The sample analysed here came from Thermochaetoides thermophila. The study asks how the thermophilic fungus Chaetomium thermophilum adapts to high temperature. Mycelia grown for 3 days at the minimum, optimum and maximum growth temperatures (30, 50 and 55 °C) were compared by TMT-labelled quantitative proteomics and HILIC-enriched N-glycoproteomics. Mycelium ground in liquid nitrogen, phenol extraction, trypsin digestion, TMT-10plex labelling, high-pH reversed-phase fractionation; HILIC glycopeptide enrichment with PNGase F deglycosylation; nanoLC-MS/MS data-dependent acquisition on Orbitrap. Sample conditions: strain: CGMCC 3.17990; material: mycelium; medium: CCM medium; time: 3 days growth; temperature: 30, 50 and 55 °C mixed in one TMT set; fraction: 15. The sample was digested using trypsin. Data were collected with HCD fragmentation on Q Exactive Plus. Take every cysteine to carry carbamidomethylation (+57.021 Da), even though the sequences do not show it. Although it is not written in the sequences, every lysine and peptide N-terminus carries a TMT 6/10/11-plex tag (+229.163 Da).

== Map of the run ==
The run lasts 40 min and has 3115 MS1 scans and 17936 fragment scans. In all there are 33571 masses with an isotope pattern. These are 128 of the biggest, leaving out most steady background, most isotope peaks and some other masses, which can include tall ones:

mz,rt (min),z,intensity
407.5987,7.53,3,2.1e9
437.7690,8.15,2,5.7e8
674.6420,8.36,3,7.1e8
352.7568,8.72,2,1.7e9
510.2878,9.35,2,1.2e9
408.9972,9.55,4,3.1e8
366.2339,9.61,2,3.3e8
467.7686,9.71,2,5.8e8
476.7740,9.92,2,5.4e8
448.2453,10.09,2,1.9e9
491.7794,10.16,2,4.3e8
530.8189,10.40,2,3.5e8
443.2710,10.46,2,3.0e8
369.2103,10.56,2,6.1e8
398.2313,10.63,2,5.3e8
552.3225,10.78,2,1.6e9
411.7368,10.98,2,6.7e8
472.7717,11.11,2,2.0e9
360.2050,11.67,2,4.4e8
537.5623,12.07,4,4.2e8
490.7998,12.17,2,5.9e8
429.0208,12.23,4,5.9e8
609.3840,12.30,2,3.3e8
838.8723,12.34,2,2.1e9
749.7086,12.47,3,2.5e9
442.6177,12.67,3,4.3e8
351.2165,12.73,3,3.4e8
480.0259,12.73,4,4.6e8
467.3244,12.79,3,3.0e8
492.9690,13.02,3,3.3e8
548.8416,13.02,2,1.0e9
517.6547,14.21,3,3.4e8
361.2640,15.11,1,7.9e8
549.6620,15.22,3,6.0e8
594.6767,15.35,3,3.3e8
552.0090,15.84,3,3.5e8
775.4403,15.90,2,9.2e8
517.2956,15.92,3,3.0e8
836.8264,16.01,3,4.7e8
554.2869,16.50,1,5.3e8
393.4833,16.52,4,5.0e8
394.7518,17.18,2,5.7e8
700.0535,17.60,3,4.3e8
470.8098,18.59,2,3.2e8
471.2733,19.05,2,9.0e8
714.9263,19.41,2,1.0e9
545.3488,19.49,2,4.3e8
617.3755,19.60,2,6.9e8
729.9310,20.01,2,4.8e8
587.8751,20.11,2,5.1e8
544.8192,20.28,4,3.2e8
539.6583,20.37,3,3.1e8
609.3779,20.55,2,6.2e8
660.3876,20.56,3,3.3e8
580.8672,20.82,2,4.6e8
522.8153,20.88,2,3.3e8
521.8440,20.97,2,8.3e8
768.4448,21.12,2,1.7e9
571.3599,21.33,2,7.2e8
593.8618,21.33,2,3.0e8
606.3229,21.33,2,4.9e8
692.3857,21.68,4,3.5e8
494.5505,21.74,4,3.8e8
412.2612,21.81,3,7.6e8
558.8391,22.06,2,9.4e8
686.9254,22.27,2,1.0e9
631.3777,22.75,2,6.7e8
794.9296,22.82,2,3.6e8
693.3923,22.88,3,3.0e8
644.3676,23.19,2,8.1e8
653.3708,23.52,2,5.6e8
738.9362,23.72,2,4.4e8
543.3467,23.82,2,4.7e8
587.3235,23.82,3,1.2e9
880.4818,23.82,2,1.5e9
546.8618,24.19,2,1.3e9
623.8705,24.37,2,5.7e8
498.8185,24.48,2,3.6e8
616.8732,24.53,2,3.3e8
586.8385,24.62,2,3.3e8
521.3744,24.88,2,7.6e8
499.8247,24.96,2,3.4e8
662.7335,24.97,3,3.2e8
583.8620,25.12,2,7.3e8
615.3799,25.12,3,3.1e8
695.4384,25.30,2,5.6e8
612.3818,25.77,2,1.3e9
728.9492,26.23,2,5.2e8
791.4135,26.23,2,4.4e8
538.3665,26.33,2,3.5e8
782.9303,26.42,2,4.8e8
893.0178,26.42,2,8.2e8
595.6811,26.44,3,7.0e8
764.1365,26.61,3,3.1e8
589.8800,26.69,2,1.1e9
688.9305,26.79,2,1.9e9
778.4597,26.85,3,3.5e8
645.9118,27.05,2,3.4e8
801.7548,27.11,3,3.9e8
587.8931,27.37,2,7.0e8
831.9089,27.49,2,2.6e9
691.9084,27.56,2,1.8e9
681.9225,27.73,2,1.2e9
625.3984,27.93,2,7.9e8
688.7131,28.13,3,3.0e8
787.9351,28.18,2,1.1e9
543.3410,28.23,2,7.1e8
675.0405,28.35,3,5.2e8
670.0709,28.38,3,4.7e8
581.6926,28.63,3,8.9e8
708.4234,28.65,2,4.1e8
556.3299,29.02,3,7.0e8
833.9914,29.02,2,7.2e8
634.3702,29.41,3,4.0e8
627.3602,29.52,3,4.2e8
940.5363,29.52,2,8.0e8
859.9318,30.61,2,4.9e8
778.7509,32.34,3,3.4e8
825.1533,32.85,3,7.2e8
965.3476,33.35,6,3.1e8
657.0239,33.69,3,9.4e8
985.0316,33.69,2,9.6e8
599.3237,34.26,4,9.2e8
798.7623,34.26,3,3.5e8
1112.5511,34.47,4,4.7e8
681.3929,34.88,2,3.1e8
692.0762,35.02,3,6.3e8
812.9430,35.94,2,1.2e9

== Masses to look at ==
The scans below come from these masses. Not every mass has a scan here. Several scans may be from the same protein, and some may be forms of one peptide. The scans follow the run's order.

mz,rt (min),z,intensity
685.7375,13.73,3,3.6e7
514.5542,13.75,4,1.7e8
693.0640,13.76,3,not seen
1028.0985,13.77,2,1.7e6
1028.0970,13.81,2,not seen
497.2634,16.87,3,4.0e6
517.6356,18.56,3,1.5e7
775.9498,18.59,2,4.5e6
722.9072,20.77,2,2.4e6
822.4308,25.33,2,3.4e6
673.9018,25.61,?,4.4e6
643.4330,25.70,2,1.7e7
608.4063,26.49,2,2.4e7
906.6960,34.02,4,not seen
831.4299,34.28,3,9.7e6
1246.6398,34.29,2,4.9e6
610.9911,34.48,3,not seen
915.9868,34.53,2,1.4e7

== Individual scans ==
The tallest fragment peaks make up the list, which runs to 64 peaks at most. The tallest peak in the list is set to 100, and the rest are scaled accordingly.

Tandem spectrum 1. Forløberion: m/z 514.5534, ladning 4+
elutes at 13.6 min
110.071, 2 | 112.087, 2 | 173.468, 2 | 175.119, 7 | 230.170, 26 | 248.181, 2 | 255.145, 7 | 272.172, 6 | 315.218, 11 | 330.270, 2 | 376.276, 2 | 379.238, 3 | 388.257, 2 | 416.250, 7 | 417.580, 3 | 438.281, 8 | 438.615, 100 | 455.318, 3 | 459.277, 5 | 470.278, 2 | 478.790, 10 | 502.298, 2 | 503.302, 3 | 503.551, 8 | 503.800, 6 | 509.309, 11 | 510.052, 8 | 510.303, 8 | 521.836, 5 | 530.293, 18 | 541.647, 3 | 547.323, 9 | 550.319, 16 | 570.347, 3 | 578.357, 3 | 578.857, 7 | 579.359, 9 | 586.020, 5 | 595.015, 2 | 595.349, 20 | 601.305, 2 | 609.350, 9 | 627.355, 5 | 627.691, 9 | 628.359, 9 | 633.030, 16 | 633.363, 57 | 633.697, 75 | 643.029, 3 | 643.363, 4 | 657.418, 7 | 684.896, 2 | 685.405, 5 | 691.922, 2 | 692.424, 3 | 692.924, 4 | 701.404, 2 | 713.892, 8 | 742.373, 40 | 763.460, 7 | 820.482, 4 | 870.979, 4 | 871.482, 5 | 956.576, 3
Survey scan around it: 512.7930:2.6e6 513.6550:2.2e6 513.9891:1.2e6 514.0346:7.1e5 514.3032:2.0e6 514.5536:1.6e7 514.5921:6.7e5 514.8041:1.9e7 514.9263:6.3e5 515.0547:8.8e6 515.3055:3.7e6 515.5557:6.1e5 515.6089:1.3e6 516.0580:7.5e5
Top hit: WNPDKPTEKPR (0.99)
Annotated peaks:
  112.087 immonium R-NH3
  175.119 y(1)
  230.170 intact tag
  255.145 y(2)-NH3
  272.172 y(2)
  315.218 y(3)++
  388.257 a(1)
  416.250 b(1)
  438.615 y(7)+++
  455.318 int. KP
  470.278 y(6)-NH3++
  478.790 y(6)++
  502.298 a(2)
  509.309 y(9)+++
  510.052 precursor-H2O++++
  510.303 precursor-NH3++++
  530.293 b(2)
  547.323 y(10)+++
  550.319 b(5)++
  570.347 int. PDK
  595.349 b(9)+++
  657.418 y(7)++
  685.405 int. KPTE
  713.892 b(8)++
  742.373 b(4)
  763.460 y(9)++
  820.482 y(10)++
  956.576 y(6)

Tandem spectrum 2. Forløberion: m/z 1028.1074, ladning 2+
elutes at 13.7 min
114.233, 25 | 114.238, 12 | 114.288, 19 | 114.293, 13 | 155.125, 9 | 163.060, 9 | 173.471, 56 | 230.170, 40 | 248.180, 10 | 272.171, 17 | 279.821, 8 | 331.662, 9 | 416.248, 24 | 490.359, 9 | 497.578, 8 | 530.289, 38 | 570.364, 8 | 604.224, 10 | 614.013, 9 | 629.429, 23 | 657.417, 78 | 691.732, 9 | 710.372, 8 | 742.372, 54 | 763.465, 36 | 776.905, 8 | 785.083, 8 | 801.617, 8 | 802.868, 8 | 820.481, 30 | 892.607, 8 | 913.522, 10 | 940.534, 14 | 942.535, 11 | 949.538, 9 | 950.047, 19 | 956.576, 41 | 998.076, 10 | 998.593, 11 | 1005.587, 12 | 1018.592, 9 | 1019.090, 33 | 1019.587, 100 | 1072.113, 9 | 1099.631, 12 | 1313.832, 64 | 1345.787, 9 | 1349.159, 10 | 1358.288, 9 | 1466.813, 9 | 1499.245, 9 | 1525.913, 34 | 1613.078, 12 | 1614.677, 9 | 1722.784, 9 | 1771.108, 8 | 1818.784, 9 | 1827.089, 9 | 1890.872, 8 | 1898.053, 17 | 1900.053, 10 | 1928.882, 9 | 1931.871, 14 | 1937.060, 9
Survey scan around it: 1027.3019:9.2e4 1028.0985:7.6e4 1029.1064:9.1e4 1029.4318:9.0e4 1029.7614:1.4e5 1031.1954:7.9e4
The same neutral mass as scan 1, at another charge and at about the same time. Recurring here: that scan's b(1), b(2), b(4), y(2), y(6), y(7)++, y(9)++ and y(10)++.
Top hit: WNPDKPTEKPR (0.85)
Annotated peaks:
  230.170 intact tag
  272.171 y(2)
  416.248 b(1)
  530.289 b(2)
  629.429 y(3)
  657.417 y(7)++
  742.372 b(4)
  763.465 y(9)++
  820.481 y(10)++
  956.576 y(6)
  1019.090 precursor-H2O++
  1019.587 precursor-NH3++
  1099.631 b(5)
  1313.832 y(7)
  1525.913 y(9)

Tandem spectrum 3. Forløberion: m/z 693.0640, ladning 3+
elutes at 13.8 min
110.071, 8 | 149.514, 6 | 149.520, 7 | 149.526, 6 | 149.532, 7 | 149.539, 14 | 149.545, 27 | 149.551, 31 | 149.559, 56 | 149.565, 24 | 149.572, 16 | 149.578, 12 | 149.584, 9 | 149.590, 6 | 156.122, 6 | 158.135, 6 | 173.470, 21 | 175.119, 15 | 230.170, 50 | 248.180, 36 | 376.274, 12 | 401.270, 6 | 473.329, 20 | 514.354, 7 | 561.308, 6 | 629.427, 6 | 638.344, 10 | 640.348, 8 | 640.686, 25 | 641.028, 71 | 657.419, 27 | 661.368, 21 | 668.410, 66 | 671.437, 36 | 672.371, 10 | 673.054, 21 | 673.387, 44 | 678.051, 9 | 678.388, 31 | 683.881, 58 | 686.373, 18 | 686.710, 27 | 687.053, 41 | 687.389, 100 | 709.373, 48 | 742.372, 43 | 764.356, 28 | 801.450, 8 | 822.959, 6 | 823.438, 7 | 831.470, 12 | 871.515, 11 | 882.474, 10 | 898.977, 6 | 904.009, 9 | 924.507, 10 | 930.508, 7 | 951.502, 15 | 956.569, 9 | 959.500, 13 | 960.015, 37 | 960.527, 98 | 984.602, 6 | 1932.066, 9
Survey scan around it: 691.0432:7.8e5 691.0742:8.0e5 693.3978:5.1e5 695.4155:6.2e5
Compared with scan 2, this peptide measures about 21.97 Da heavier. Shared peaks include that scan's y(3), y(6) and y(7)++. Moved by the same mass, divided by the ion's charge: that scan's b(4) to 764.356, y(10)++ to 831.470.
Top hit: WNPDKPTEKPR plus a sodium ion in place of a proton (+21.982 Da), site not determined (0.60)
Annotated peaks:
  175.119 y(1)
  230.170 intact tag
  561.308 b(5)++
  629.427 y(3)
  657.419 y(7)++
  687.053 precursor-H2O+++
  687.389 precursor-NH3+++
  764.356 b(4)
  822.959 y(10)-NH3++
  831.470 y(10)++
  956.569 y(6)

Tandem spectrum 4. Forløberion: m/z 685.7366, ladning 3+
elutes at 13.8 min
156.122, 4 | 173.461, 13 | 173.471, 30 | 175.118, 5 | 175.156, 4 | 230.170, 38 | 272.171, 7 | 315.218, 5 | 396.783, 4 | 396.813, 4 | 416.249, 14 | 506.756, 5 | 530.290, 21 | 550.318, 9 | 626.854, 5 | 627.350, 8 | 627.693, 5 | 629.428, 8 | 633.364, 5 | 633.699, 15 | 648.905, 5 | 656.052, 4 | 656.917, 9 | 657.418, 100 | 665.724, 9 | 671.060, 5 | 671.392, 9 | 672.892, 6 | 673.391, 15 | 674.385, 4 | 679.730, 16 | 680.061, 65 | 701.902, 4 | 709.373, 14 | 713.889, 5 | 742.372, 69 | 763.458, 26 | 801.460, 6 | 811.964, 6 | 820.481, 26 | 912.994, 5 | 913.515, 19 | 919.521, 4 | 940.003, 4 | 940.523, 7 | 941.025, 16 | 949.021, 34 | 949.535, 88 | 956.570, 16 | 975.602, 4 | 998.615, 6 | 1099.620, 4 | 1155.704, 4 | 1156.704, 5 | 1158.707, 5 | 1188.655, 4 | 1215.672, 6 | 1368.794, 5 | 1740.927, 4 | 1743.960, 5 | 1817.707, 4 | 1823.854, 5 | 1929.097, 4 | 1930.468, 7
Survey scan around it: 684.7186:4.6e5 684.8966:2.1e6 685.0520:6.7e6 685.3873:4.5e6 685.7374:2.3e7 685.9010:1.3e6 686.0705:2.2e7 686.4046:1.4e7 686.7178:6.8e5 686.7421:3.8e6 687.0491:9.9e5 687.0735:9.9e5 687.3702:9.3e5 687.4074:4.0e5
The same neutral mass as scan 1, at another charge and at about the same time. Recurring here: scan 1's b(8)++, y(1), y(2), y(3)++, y(6), y(7)++, y(9)++ and y(10)++.
Top hit: WNPDKPTEKPR (0.99)
Annotated peaks:
  175.118 y(1)
  230.170 intact tag
  272.171 y(2)
  315.218 y(3)++
  416.249 b(1)
  530.290 b(2)
  550.318 b(5)++
  627.350 b(3)
  629.428 y(3)
  648.905 y(7)-NH3++
  657.418 y(7)++
  671.392 int. DKPT
  679.730 precursor-H2O+++
  680.061 precursor-NH3+++
  713.889 b(8)++
  742.372 b(4)
  763.458 y(9)++
  811.964 y(10)-NH3++
  820.481 y(10)++
  956.570 y(6)
  1099.620 b(5)

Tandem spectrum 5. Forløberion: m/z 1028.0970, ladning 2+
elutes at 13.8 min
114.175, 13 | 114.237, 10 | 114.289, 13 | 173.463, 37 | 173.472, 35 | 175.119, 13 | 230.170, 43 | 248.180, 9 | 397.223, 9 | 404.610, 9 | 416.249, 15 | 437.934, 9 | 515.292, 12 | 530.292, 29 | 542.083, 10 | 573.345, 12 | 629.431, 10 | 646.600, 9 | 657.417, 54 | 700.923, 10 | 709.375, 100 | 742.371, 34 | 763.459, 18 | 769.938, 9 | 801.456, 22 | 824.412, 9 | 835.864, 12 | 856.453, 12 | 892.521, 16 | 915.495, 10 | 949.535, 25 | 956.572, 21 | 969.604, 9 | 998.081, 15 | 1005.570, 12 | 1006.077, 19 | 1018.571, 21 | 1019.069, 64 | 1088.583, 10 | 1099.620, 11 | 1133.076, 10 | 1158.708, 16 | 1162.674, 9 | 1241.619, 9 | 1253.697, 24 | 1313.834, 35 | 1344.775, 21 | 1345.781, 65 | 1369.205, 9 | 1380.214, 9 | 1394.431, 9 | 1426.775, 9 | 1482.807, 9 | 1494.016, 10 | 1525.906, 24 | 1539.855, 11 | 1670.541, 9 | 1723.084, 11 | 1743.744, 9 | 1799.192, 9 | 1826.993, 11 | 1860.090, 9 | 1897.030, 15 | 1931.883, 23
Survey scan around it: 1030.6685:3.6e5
The same neutral mass as scan 1, in a different charge state and at about the same time. Shared peaks include scan 1's b(1), b(2), b(4), y(1), y(6), y(7)++ and y(9)++.
Top hit: WNPDKPTEKPR (0.99)
Annotated peaks:
  175.119 y(1)
  230.170 intact tag
  416.249 b(1)
  530.292 b(2)
  629.431 y(3)
  657.417 y(7)++
  742.371 b(4)
  763.459 y(9)++
  892.521 b(9)++
  956.572 y(6)
  1099.620 b(5)
  1313.834 y(7)
  1426.775 b(8)
  1525.906 y(9)

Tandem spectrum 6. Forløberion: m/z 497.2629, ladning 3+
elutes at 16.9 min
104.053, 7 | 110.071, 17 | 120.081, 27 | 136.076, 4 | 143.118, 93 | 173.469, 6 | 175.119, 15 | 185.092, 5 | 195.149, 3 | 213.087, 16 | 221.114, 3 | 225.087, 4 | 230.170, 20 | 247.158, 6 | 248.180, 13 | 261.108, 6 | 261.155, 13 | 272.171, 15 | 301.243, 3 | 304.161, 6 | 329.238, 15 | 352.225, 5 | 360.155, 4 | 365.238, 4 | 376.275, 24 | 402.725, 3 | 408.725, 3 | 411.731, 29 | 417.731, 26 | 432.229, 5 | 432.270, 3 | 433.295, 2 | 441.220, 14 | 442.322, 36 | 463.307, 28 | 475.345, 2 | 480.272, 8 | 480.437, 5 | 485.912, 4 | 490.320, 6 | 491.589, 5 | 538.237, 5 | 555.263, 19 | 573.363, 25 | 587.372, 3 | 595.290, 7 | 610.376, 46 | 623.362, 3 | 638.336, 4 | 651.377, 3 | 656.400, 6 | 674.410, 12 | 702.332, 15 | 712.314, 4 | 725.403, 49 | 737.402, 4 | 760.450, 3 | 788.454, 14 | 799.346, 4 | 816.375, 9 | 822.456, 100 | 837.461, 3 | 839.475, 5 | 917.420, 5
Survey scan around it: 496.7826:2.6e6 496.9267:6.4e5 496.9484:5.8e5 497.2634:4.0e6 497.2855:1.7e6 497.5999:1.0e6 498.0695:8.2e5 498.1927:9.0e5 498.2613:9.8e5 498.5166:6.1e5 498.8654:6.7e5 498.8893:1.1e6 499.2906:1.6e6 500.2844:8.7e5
Top hit: VIMTNFNHER (0.99)
Annotated peaks:
  104.053 immonium M
  110.071 immonium H
  120.081 immonium F
  175.119 y(1)
  221.114 y(3)++
  230.170 intact tag
  301.243 a(1)
  304.161 y(2)
  329.238 b(1)
  441.220 y(3)
  442.322 b(2)
  491.589 precursor-NH3+++
  538.237 y(4)-NH3
  555.263 y(4)
  573.363 b(3)
  656.400 b(4)-H2O
  674.410 b(4)
  702.332 y(5)
  788.454 b(5)
  799.346 y(6)-NH3
  816.375 y(6)
  917.420 y(7)

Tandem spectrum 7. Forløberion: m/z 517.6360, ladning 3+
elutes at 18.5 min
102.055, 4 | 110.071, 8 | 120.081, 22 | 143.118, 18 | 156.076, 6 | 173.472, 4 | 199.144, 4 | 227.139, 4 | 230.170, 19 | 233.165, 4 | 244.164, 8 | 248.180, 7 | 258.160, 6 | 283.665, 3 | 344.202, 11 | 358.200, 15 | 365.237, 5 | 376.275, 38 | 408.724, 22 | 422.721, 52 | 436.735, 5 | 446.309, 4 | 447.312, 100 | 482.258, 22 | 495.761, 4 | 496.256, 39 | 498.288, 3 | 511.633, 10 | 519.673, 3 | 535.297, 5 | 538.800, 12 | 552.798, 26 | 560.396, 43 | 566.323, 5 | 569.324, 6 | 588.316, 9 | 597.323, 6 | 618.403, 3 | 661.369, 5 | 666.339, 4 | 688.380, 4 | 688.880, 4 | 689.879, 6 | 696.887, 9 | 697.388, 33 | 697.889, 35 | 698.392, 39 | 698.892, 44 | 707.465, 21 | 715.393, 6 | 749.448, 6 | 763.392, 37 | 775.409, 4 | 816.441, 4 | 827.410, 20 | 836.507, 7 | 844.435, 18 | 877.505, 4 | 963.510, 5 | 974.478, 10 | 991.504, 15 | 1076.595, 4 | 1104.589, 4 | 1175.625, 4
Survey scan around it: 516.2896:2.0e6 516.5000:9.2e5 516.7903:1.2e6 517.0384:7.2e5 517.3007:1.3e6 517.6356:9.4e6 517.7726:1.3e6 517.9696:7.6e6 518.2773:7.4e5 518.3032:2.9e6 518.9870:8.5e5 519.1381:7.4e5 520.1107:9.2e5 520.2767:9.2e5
Top hit: REAEEFLAK (0.99)
Annotated peaks:
  102.055 immonium E
  120.081 immonium F
  230.170 intact tag
  258.160 b(2)++
  358.200 b(4)++
  376.275 y(1)
  422.721 b(5)++
  447.312 y(2)
  496.256 b(6)++
  498.288 b(2)-NH3
  511.633 precursor-H2O+++
  552.798 b(7)++
  560.396 y(3)
  569.324 b(3)-NH3
  588.316 b(8)++
  697.388 b(4)-H2O
  707.465 y(4)
  715.393 b(4)
  816.441 a(5)
  827.410 b(5)-NH3
  836.507 y(5)
  844.435 b(5)
  963.510 a(6)
  974.478 b(6)-NH3
  991.504 b(6)
  1076.595 a(7)
  1104.589 b(7)
  1175.625 b(8)

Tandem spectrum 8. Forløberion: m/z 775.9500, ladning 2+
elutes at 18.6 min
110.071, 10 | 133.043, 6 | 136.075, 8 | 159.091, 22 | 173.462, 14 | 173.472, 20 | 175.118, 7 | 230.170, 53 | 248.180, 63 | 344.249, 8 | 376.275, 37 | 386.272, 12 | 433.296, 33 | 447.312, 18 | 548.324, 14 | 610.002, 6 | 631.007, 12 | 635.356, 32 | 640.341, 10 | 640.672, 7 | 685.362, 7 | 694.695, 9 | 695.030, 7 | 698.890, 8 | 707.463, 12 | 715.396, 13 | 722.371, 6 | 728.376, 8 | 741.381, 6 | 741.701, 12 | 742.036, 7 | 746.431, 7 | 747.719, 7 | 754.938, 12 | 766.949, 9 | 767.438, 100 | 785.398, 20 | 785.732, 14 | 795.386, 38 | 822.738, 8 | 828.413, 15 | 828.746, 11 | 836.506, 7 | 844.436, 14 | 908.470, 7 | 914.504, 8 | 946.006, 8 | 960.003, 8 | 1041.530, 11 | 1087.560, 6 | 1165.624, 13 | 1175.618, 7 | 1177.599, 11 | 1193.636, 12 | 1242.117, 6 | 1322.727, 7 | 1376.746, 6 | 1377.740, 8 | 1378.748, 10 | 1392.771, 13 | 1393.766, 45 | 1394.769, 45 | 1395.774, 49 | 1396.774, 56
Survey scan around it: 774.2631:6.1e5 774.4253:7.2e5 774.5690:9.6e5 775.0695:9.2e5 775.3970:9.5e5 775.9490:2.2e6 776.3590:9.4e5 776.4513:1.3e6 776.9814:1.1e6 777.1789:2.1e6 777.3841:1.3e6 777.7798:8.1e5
Same neutral mass as scan 7, at another charge and at about the same time. Shared peaks include that scan's b(4), b(5), b(8), y(1), y(2), y(4) and y(5).
Top hit: REAEEFLAK (0.99)
Annotated peaks:
  230.170 intact tag
  376.275 y(1)
  386.272 b(1)
  447.312 y(2)
  707.463 y(4)
  715.396 b(4)
  766.949 precursor-H2O++
  767.438 precursor-NH3++
  836.506 y(5)
  844.436 b(5)
  1087.560 b(7)-NH3
  1165.624 y(8)
  1175.618 b(8)

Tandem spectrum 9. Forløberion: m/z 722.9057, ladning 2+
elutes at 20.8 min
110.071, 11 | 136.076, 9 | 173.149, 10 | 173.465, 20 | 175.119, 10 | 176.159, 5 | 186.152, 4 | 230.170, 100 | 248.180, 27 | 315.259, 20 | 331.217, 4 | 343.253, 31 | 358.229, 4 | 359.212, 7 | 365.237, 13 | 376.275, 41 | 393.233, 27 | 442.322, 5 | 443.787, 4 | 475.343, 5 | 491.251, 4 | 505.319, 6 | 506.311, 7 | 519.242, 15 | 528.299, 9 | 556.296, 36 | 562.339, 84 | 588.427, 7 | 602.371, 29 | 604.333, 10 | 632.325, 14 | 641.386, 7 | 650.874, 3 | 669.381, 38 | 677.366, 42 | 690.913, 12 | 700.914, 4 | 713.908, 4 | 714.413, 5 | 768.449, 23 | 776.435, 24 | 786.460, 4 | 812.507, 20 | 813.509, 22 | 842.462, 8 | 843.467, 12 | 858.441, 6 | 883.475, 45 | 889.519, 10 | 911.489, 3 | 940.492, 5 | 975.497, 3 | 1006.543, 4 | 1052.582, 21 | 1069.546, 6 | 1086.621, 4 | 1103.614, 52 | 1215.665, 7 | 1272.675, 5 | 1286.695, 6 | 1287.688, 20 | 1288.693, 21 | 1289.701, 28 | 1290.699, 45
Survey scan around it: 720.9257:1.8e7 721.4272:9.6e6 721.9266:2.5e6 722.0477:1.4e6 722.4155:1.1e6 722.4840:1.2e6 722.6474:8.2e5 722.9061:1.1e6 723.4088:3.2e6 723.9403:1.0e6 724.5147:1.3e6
Top hit: YYIVN[+0.9840]GEK (0.99)
Annotated peaks:
  136.076 immonium Y
  230.170 intact tag
  365.237 a(1)
  376.275 y(1)
  393.233 b(1)
  491.251 int. YIVN[+0.9840]
  505.319 y(2)
  528.299 a(2)
  556.296 b(2)
  562.339 y(3)
  641.386 a(3)
  669.381 b(3)
  677.366 y(4)
  713.908 precursor-H2O++
  714.413 precursor-H2O++ iso1
  768.449 b(4)
  776.435 y(5)
  883.475 b(5)
  889.519 y(6)
  940.492 b(6)
  1052.582 y(7)
  1069.546 b(7)

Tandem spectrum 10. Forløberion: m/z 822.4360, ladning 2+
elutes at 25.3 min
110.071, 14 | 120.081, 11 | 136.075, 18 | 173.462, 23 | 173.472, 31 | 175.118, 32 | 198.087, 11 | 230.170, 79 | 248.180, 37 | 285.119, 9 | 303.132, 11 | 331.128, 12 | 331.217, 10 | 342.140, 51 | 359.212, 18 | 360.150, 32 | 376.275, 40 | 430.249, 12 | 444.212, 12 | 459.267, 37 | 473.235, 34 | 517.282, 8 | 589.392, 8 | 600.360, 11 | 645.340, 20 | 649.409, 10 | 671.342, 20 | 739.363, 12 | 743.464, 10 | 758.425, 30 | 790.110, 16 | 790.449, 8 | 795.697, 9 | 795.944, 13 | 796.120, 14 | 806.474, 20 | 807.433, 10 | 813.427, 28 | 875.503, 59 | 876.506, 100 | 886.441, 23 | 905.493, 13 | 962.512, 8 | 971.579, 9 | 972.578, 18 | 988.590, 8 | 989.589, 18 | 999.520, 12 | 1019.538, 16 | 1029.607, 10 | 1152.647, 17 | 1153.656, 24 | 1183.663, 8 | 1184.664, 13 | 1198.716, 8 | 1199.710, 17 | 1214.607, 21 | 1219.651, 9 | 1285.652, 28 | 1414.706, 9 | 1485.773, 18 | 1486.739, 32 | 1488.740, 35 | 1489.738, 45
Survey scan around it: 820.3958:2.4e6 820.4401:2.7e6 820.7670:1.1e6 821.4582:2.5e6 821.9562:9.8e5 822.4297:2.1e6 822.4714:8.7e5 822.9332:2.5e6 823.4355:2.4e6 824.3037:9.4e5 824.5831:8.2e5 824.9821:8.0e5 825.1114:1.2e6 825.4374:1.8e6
Top hit: EASQIFGGLSYSR (0.99)
Annotated peaks:
  120.081 immonium F
  136.075 immonium Y
  175.118 y(1)
  230.170 intact tag
  331.217 a(1)
  359.212 b(1)
  430.249 b(2)
  517.282 b(3)
  645.340 b(4)
  758.425 b(5)
  813.427 precursor-H2O++
  886.441 y(8)
  905.493 b(6)
  962.512 b(7)
  999.520 y(9)
  1019.538 b(8)
  1214.607 y(11)
  1219.651 b(10)
  1285.652 y(12)

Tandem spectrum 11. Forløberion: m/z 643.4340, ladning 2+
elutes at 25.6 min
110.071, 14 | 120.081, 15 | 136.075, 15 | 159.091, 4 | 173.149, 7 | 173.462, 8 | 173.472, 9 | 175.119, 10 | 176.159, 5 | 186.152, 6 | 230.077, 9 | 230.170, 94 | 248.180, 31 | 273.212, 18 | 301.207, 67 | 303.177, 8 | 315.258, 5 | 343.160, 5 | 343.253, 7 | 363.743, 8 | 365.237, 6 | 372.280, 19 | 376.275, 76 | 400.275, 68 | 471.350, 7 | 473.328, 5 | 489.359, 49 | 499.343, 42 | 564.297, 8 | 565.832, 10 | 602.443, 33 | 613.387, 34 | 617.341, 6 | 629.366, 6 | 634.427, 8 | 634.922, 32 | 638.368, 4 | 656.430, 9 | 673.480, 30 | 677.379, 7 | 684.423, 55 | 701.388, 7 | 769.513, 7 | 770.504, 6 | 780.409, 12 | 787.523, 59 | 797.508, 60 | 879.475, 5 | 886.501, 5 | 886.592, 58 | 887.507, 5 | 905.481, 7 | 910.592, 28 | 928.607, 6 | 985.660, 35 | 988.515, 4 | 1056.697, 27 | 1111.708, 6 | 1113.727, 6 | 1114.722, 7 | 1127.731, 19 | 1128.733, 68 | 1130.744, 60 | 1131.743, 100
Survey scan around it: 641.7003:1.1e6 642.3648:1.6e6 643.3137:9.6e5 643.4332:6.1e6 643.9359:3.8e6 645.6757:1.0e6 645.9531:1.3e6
Top hit: AVVNALLK (0.99)
Annotated peaks:
  230.170 intact tag
  273.212 a(1)
  301.207 b(1)
  372.280 a(2)
  376.275 y(1)
  400.275 b(2)
  471.350 a(3)
  489.359 y(2)
  499.343 b(3)
  602.443 y(3)
  613.387 b(4)
  634.427 precursor-H2O++
  634.922 precursor-NH3++
  656.430 a(5)
  673.480 y(4)
  684.423 b(5)
  769.513 a(6)
  770.504 y(5)-NH3
  787.523 y(5)
  797.508 b(6)
  886.592 y(6)
  910.592 b(7)
  985.660 y(7)

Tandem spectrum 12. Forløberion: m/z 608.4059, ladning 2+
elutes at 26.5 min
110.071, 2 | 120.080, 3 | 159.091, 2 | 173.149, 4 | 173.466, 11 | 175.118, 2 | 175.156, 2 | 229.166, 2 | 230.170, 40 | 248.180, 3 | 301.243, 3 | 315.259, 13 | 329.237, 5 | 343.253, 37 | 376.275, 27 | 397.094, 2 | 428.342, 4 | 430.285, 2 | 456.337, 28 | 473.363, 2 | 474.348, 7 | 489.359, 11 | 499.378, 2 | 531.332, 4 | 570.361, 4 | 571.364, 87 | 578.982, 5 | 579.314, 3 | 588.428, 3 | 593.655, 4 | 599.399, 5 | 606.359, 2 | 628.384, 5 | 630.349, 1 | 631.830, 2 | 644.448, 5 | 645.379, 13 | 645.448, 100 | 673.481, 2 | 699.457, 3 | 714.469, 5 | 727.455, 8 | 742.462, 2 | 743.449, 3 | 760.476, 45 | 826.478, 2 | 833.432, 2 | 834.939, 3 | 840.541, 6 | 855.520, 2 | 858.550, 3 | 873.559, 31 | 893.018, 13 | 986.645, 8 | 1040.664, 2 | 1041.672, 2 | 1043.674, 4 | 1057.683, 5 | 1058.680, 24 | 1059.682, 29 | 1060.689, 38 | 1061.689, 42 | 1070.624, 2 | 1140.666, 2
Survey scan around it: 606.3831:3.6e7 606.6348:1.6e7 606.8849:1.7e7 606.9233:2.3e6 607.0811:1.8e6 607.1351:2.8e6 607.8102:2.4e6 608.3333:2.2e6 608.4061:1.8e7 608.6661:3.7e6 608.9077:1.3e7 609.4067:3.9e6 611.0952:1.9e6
Top hit: LLN[+0.9840]GVLK (0.99)
Annotated peaks:
  230.170 intact tag
  315.259 a(1)
  343.253 b(1)
  376.275 y(1)
  428.342 a(2)
  456.337 b(2)
  489.359 y(2)
  571.364 b(3)
  588.428 y(3)
  599.399 precursor-H2O++
  628.384 b(4)
  645.448 y(4)
  699.457 a(5)
  727.455 b(5)
  743.449 y(5)-NH3
  760.476 y(5)
  840.541 b(6)
  873.559 y(6)

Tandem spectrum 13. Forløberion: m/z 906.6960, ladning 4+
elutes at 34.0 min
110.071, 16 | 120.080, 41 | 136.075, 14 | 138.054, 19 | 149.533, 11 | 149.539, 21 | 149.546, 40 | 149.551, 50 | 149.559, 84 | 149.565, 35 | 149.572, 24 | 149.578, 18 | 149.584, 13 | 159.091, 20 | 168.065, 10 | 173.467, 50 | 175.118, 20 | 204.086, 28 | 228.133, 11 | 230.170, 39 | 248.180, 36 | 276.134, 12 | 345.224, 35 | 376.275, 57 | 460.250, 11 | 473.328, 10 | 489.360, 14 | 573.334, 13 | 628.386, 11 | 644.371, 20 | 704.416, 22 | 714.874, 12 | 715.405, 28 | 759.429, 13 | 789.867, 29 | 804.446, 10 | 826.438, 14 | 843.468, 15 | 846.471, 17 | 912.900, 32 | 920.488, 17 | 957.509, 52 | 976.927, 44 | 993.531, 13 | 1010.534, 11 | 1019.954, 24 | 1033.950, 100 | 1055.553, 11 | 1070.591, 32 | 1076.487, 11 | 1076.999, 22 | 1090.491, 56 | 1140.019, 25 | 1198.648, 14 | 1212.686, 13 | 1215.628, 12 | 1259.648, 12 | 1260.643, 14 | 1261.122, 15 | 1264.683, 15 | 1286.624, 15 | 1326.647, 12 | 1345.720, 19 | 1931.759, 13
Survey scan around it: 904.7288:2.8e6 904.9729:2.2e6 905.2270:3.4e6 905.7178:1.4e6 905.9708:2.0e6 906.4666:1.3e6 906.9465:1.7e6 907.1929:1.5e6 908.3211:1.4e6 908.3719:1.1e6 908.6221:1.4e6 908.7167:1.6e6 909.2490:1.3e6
Top hit: VIFDTN[+0.9840]NEYHDMDQNLVFQLNQAAIDGIR (0.95)
Annotated peaks:
  110.071 immonium H
  120.080 immonium F
  136.075 immonium Y
  175.118 y(1)
  228.133 int. NL
  230.170 intact tag
  276.134 int. FQ
  345.224 y(3)
  460.250 y(4)
  573.334 y(5)
  644.371 y(6)
  704.416 b(4)
  715.405 y(7)
  789.867 b(11)++
  826.438 y(8)-NH3
  843.468 y(8)
  912.900 b(13)++
  920.488 b(6)
  957.509 y(9)
  976.927 b(14)++
  1033.950 b(15)++
  1070.591 y(10)
  1090.491 b(16)++
  1140.019 b(17)++
  1198.648 y(11)
  1286.624 y(22)-H2O++
  1326.647 b(9)
  1345.720 y(12)

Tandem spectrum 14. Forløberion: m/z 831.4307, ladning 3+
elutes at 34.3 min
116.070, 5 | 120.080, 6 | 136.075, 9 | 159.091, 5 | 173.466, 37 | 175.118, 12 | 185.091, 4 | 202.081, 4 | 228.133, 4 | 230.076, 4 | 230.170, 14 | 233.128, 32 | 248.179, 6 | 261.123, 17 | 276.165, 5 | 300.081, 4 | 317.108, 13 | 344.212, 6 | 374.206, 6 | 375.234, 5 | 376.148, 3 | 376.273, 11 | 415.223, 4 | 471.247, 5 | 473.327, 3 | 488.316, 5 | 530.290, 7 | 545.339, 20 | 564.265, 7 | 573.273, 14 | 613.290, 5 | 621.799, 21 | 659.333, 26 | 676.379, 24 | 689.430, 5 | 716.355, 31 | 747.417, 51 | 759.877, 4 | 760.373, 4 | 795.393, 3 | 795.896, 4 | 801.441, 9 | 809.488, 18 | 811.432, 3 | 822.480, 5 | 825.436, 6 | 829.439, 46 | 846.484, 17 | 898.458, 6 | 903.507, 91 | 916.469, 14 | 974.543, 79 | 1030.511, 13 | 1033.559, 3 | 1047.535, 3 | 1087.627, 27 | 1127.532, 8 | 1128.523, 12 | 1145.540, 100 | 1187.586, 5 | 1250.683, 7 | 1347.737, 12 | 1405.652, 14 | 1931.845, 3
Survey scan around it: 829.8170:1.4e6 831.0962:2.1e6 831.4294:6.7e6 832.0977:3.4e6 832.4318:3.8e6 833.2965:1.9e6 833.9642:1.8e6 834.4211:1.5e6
Top hit: NWEGLSNDPYLAGVAMGLVTR (0.99)
Annotated peaks:
  136.075 immonium Y
  159.091 immonium W
  175.118 y(1)
  202.081 int. SN
  228.133 int. AGV
  230.076 int. ND
  230.170 intact tag
  233.128 int. PY-CO
  261.123 int. PY
  276.165 y(2)
  317.108 int. SND
  344.212 b(1)
  374.206 int. PYL
  375.234 y(3)
  376.148 int. DPY
  488.316 y(4)
  530.290 b(2)
  545.339 y(5)
  659.333 b(3)
  676.379 y(6)
  716.355 b(4)
  747.417 y(7)
  801.441 a(5)
  811.432 b(5)-H2O
  829.439 b(5)
  846.484 y(8)
  898.458 b(6)-H2O
  903.507 y(9)
  916.469 b(6)
  974.543 y(10)
  1030.511 b(7)
  1087.627 y(11)
  1127.532 b(8)-H2O
  1145.540 b(8)
  1250.683 y(12)
  1347.737 y(13)
  1405.652 b(10)

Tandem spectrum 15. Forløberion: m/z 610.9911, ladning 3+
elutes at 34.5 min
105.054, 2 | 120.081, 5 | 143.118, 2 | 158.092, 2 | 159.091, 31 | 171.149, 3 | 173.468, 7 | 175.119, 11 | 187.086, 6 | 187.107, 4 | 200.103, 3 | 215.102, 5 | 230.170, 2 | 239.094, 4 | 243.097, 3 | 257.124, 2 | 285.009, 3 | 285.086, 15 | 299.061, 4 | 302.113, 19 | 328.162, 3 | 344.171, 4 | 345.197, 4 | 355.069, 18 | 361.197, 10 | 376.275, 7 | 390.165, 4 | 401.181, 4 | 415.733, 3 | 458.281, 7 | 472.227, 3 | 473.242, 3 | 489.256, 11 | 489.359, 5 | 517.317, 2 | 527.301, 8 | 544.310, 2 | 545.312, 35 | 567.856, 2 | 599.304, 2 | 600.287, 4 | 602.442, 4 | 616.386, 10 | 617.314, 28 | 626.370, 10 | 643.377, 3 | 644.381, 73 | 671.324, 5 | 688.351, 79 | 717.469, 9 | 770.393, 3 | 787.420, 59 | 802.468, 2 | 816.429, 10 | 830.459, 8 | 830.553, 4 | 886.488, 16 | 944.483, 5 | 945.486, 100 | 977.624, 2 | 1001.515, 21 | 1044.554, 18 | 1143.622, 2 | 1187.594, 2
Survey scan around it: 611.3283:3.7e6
Top hit: DLSVWDVVAQQWR (0.99)
Annotated peaks:
  158.092 y(1)-NH3
  159.091 immonium W
  175.119 y(1)
  187.107 int. SV
  200.103 int. AQ
  215.102 int. DV
  230.170 intact tag
  257.124 int. QQ
  302.113 int. WD
  328.162 int. AQQ
  344.171 y(2)-NH3
  345.197 b(1)
  361.197 y(2)
  401.181 int. VWD
  458.281 b(2)
  472.227 y(3)-NH3
  489.256 y(3)
  517.317 a(3)
  527.301 b(3)-H2O
  545.312 b(3)
  599.304 y(4)-H2O
  600.287 y(4)-NH3
  616.386 a(4)
  617.314 y(4)
  626.370 b(4)-H2O
  644.381 b(4)
  671.324 y(5)-NH3
  688.351 y(5)
  770.393 y(6)-NH3
  787.420 y(6)
  802.468 a(5)
  830.459 b(5)
  886.488 y(7)
  945.486 b(6)
  1001.515 y(8)
  1044.554 b(7)
  1143.622 b(8)
  1187.594 y(9)

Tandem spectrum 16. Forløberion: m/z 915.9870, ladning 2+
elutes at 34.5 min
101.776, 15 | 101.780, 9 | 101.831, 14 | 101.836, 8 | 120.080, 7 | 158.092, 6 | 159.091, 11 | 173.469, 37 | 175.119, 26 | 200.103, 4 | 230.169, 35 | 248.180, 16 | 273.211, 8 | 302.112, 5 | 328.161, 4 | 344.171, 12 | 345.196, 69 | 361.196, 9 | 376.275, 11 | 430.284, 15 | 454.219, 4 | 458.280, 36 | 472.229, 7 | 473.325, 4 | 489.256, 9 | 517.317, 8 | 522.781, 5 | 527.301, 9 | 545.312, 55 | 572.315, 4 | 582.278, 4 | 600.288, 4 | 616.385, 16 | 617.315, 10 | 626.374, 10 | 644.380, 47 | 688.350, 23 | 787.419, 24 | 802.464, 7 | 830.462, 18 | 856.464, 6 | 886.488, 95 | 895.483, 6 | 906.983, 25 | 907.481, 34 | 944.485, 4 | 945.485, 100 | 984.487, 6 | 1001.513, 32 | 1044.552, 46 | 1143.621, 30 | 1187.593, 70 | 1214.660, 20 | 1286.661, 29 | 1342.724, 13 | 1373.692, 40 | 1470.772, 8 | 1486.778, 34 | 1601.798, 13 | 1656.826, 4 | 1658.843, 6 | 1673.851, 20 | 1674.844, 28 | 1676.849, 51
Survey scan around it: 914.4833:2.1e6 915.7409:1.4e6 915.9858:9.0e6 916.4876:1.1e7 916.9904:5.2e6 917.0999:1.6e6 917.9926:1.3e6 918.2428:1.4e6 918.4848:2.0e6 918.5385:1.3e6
The same neutral mass as scan 15, at another charge and at about the same time. Shared peaks include that scan's y(2), y(3), y(4), y(5), y(6), y(7), y(8) and y(9).
Top hit: DLSVWDVVAQQWR (0.99)
Annotated peaks:
  158.092 y(1)-NH3
  159.091 immonium W
  175.119 y(1)
  200.103 int. AQ
  230.169 intact tag
  302.112 int. WD
  328.161 int. AQQ
  344.171 y(2)-NH3
  345.196 b(1)
  361.196 y(2)
  430.284 a(2)
  458.280 b(2)
  472.229 y(3)-NH3
  489.256 y(3)
  517.317 a(3)
  527.301 b(3)-H2O
  545.312 b(3)
  600.288 y(4)-NH3
  616.385 a(4)
  617.315 y(4)
  626.374 b(4)-H2O
  644.380 b(4)
  688.350 y(5)
  787.419 y(6)
  802.464 a(5)
  830.462 b(5)
  886.488 y(7)
  906.983 precursor-H2O++
  907.481 precursor-NH3++
  945.485 b(6)
  984.487 y(8)-NH3
  1001.513 y(8)
  1044.552 b(7)
  1143.621 b(8)
  1187.593 y(9)
  1214.660 b(9)
  1286.661 y(10)
  1342.724 b(10)
  1373.692 y(11)
  1470.772 b(11)
  1486.778 y(12)

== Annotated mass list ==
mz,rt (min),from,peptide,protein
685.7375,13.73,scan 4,WNPDKPTEKPR,"Succinate dehydrogenase [ubiquinone] iron-sulfur subunit, mitochondrial (G0SBU7)"
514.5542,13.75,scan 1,WNPDKPTEKPR,"Succinate dehydrogenase [ubiquinone] iron-sulfur subunit, mitochondrial (G0SBU7)"
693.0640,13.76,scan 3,"WNPDKPTEKPR and a sodium ion in place of a proton (+21.982 Da), position not fixed by the fragments (uncertain)","Succinate dehydrogenase [ubiquinone] iron-sulfur subunit, mitochondrial (G0SBU7), if the peptide is right"
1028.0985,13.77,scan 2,WNPDKPTEKPR,"Succinate dehydrogenase [ubiquinone] iron-sulfur subunit, mitochondrial (G0SBU7)"
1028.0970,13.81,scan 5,WNPDKPTEKPR,"Succinate dehydrogenase [ubiquinone] iron-sulfur subunit, mitochondrial (G0SBU7)"
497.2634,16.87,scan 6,VIMTNFNHER,Acyl-CoA dehydrogenase-like protein (G0S2B4)
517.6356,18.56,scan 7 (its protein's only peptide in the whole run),REAEEFLAK,Clathrin light chain (G0SGW5) (rests on one peptide)
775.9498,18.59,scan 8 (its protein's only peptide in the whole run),REAEEFLAK,Clathrin light chain (G0SGW5) (rests on one peptide)
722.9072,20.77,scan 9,YYIVN[+0.9840]GEK,Acyl-CoA dehydrogenase-like protein (G0S2B4)
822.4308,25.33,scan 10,EASQIFGGLSYSR,Acyl-CoA dehydrogenase-like protein (G0S2B4)
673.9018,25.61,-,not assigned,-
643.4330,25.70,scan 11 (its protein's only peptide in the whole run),AVVNALLK,NmrA-like domain-containing protein (G0S363) (rests on one peptide)
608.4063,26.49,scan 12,LLN[+0.9840]GVLK,Beta-glucosidase cel3A (G0S9P9)
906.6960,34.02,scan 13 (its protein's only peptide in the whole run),VIFDTN[+0.9840]NEYHDMDQNLVFQLNQAAIDGIR,cellulase (G0SC45) (rests on one peptide)
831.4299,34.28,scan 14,NWEGLSNDPYLAGVAMGLVTR,Beta-glucosidase cel3A (G0S9P9)
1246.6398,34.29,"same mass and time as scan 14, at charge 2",NWEGLSNDPYLAGVAMGLVTR,Beta-glucosidase cel3A (G0S9P9)
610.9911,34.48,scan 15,DLSVWDVVAQQWR,Beta-glucosidase cel3A (G0S9P9)
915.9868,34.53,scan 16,DLSVWDVVAQQWR,Beta-glucosidase cel3A (G0S9P9)

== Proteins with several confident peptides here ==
- Scans 6, 9 and 10: 3 peptides of Acyl-CoA dehydrogenase-like protein (CTHT_0016640, G0S2B4, Chaetomium thermophilum). These scans cover residues 295-302, 380-389 and 485-497 of its 543 residues.
- Scans 12, 14, 15 and 16: 3 peptides of Beta-glucosidase cel3A (CTHT_0046670, G0S9P9, Chaetomium thermophilum). These scans cover residues 210-230, 309-315 and 790-802 of its 827 residues.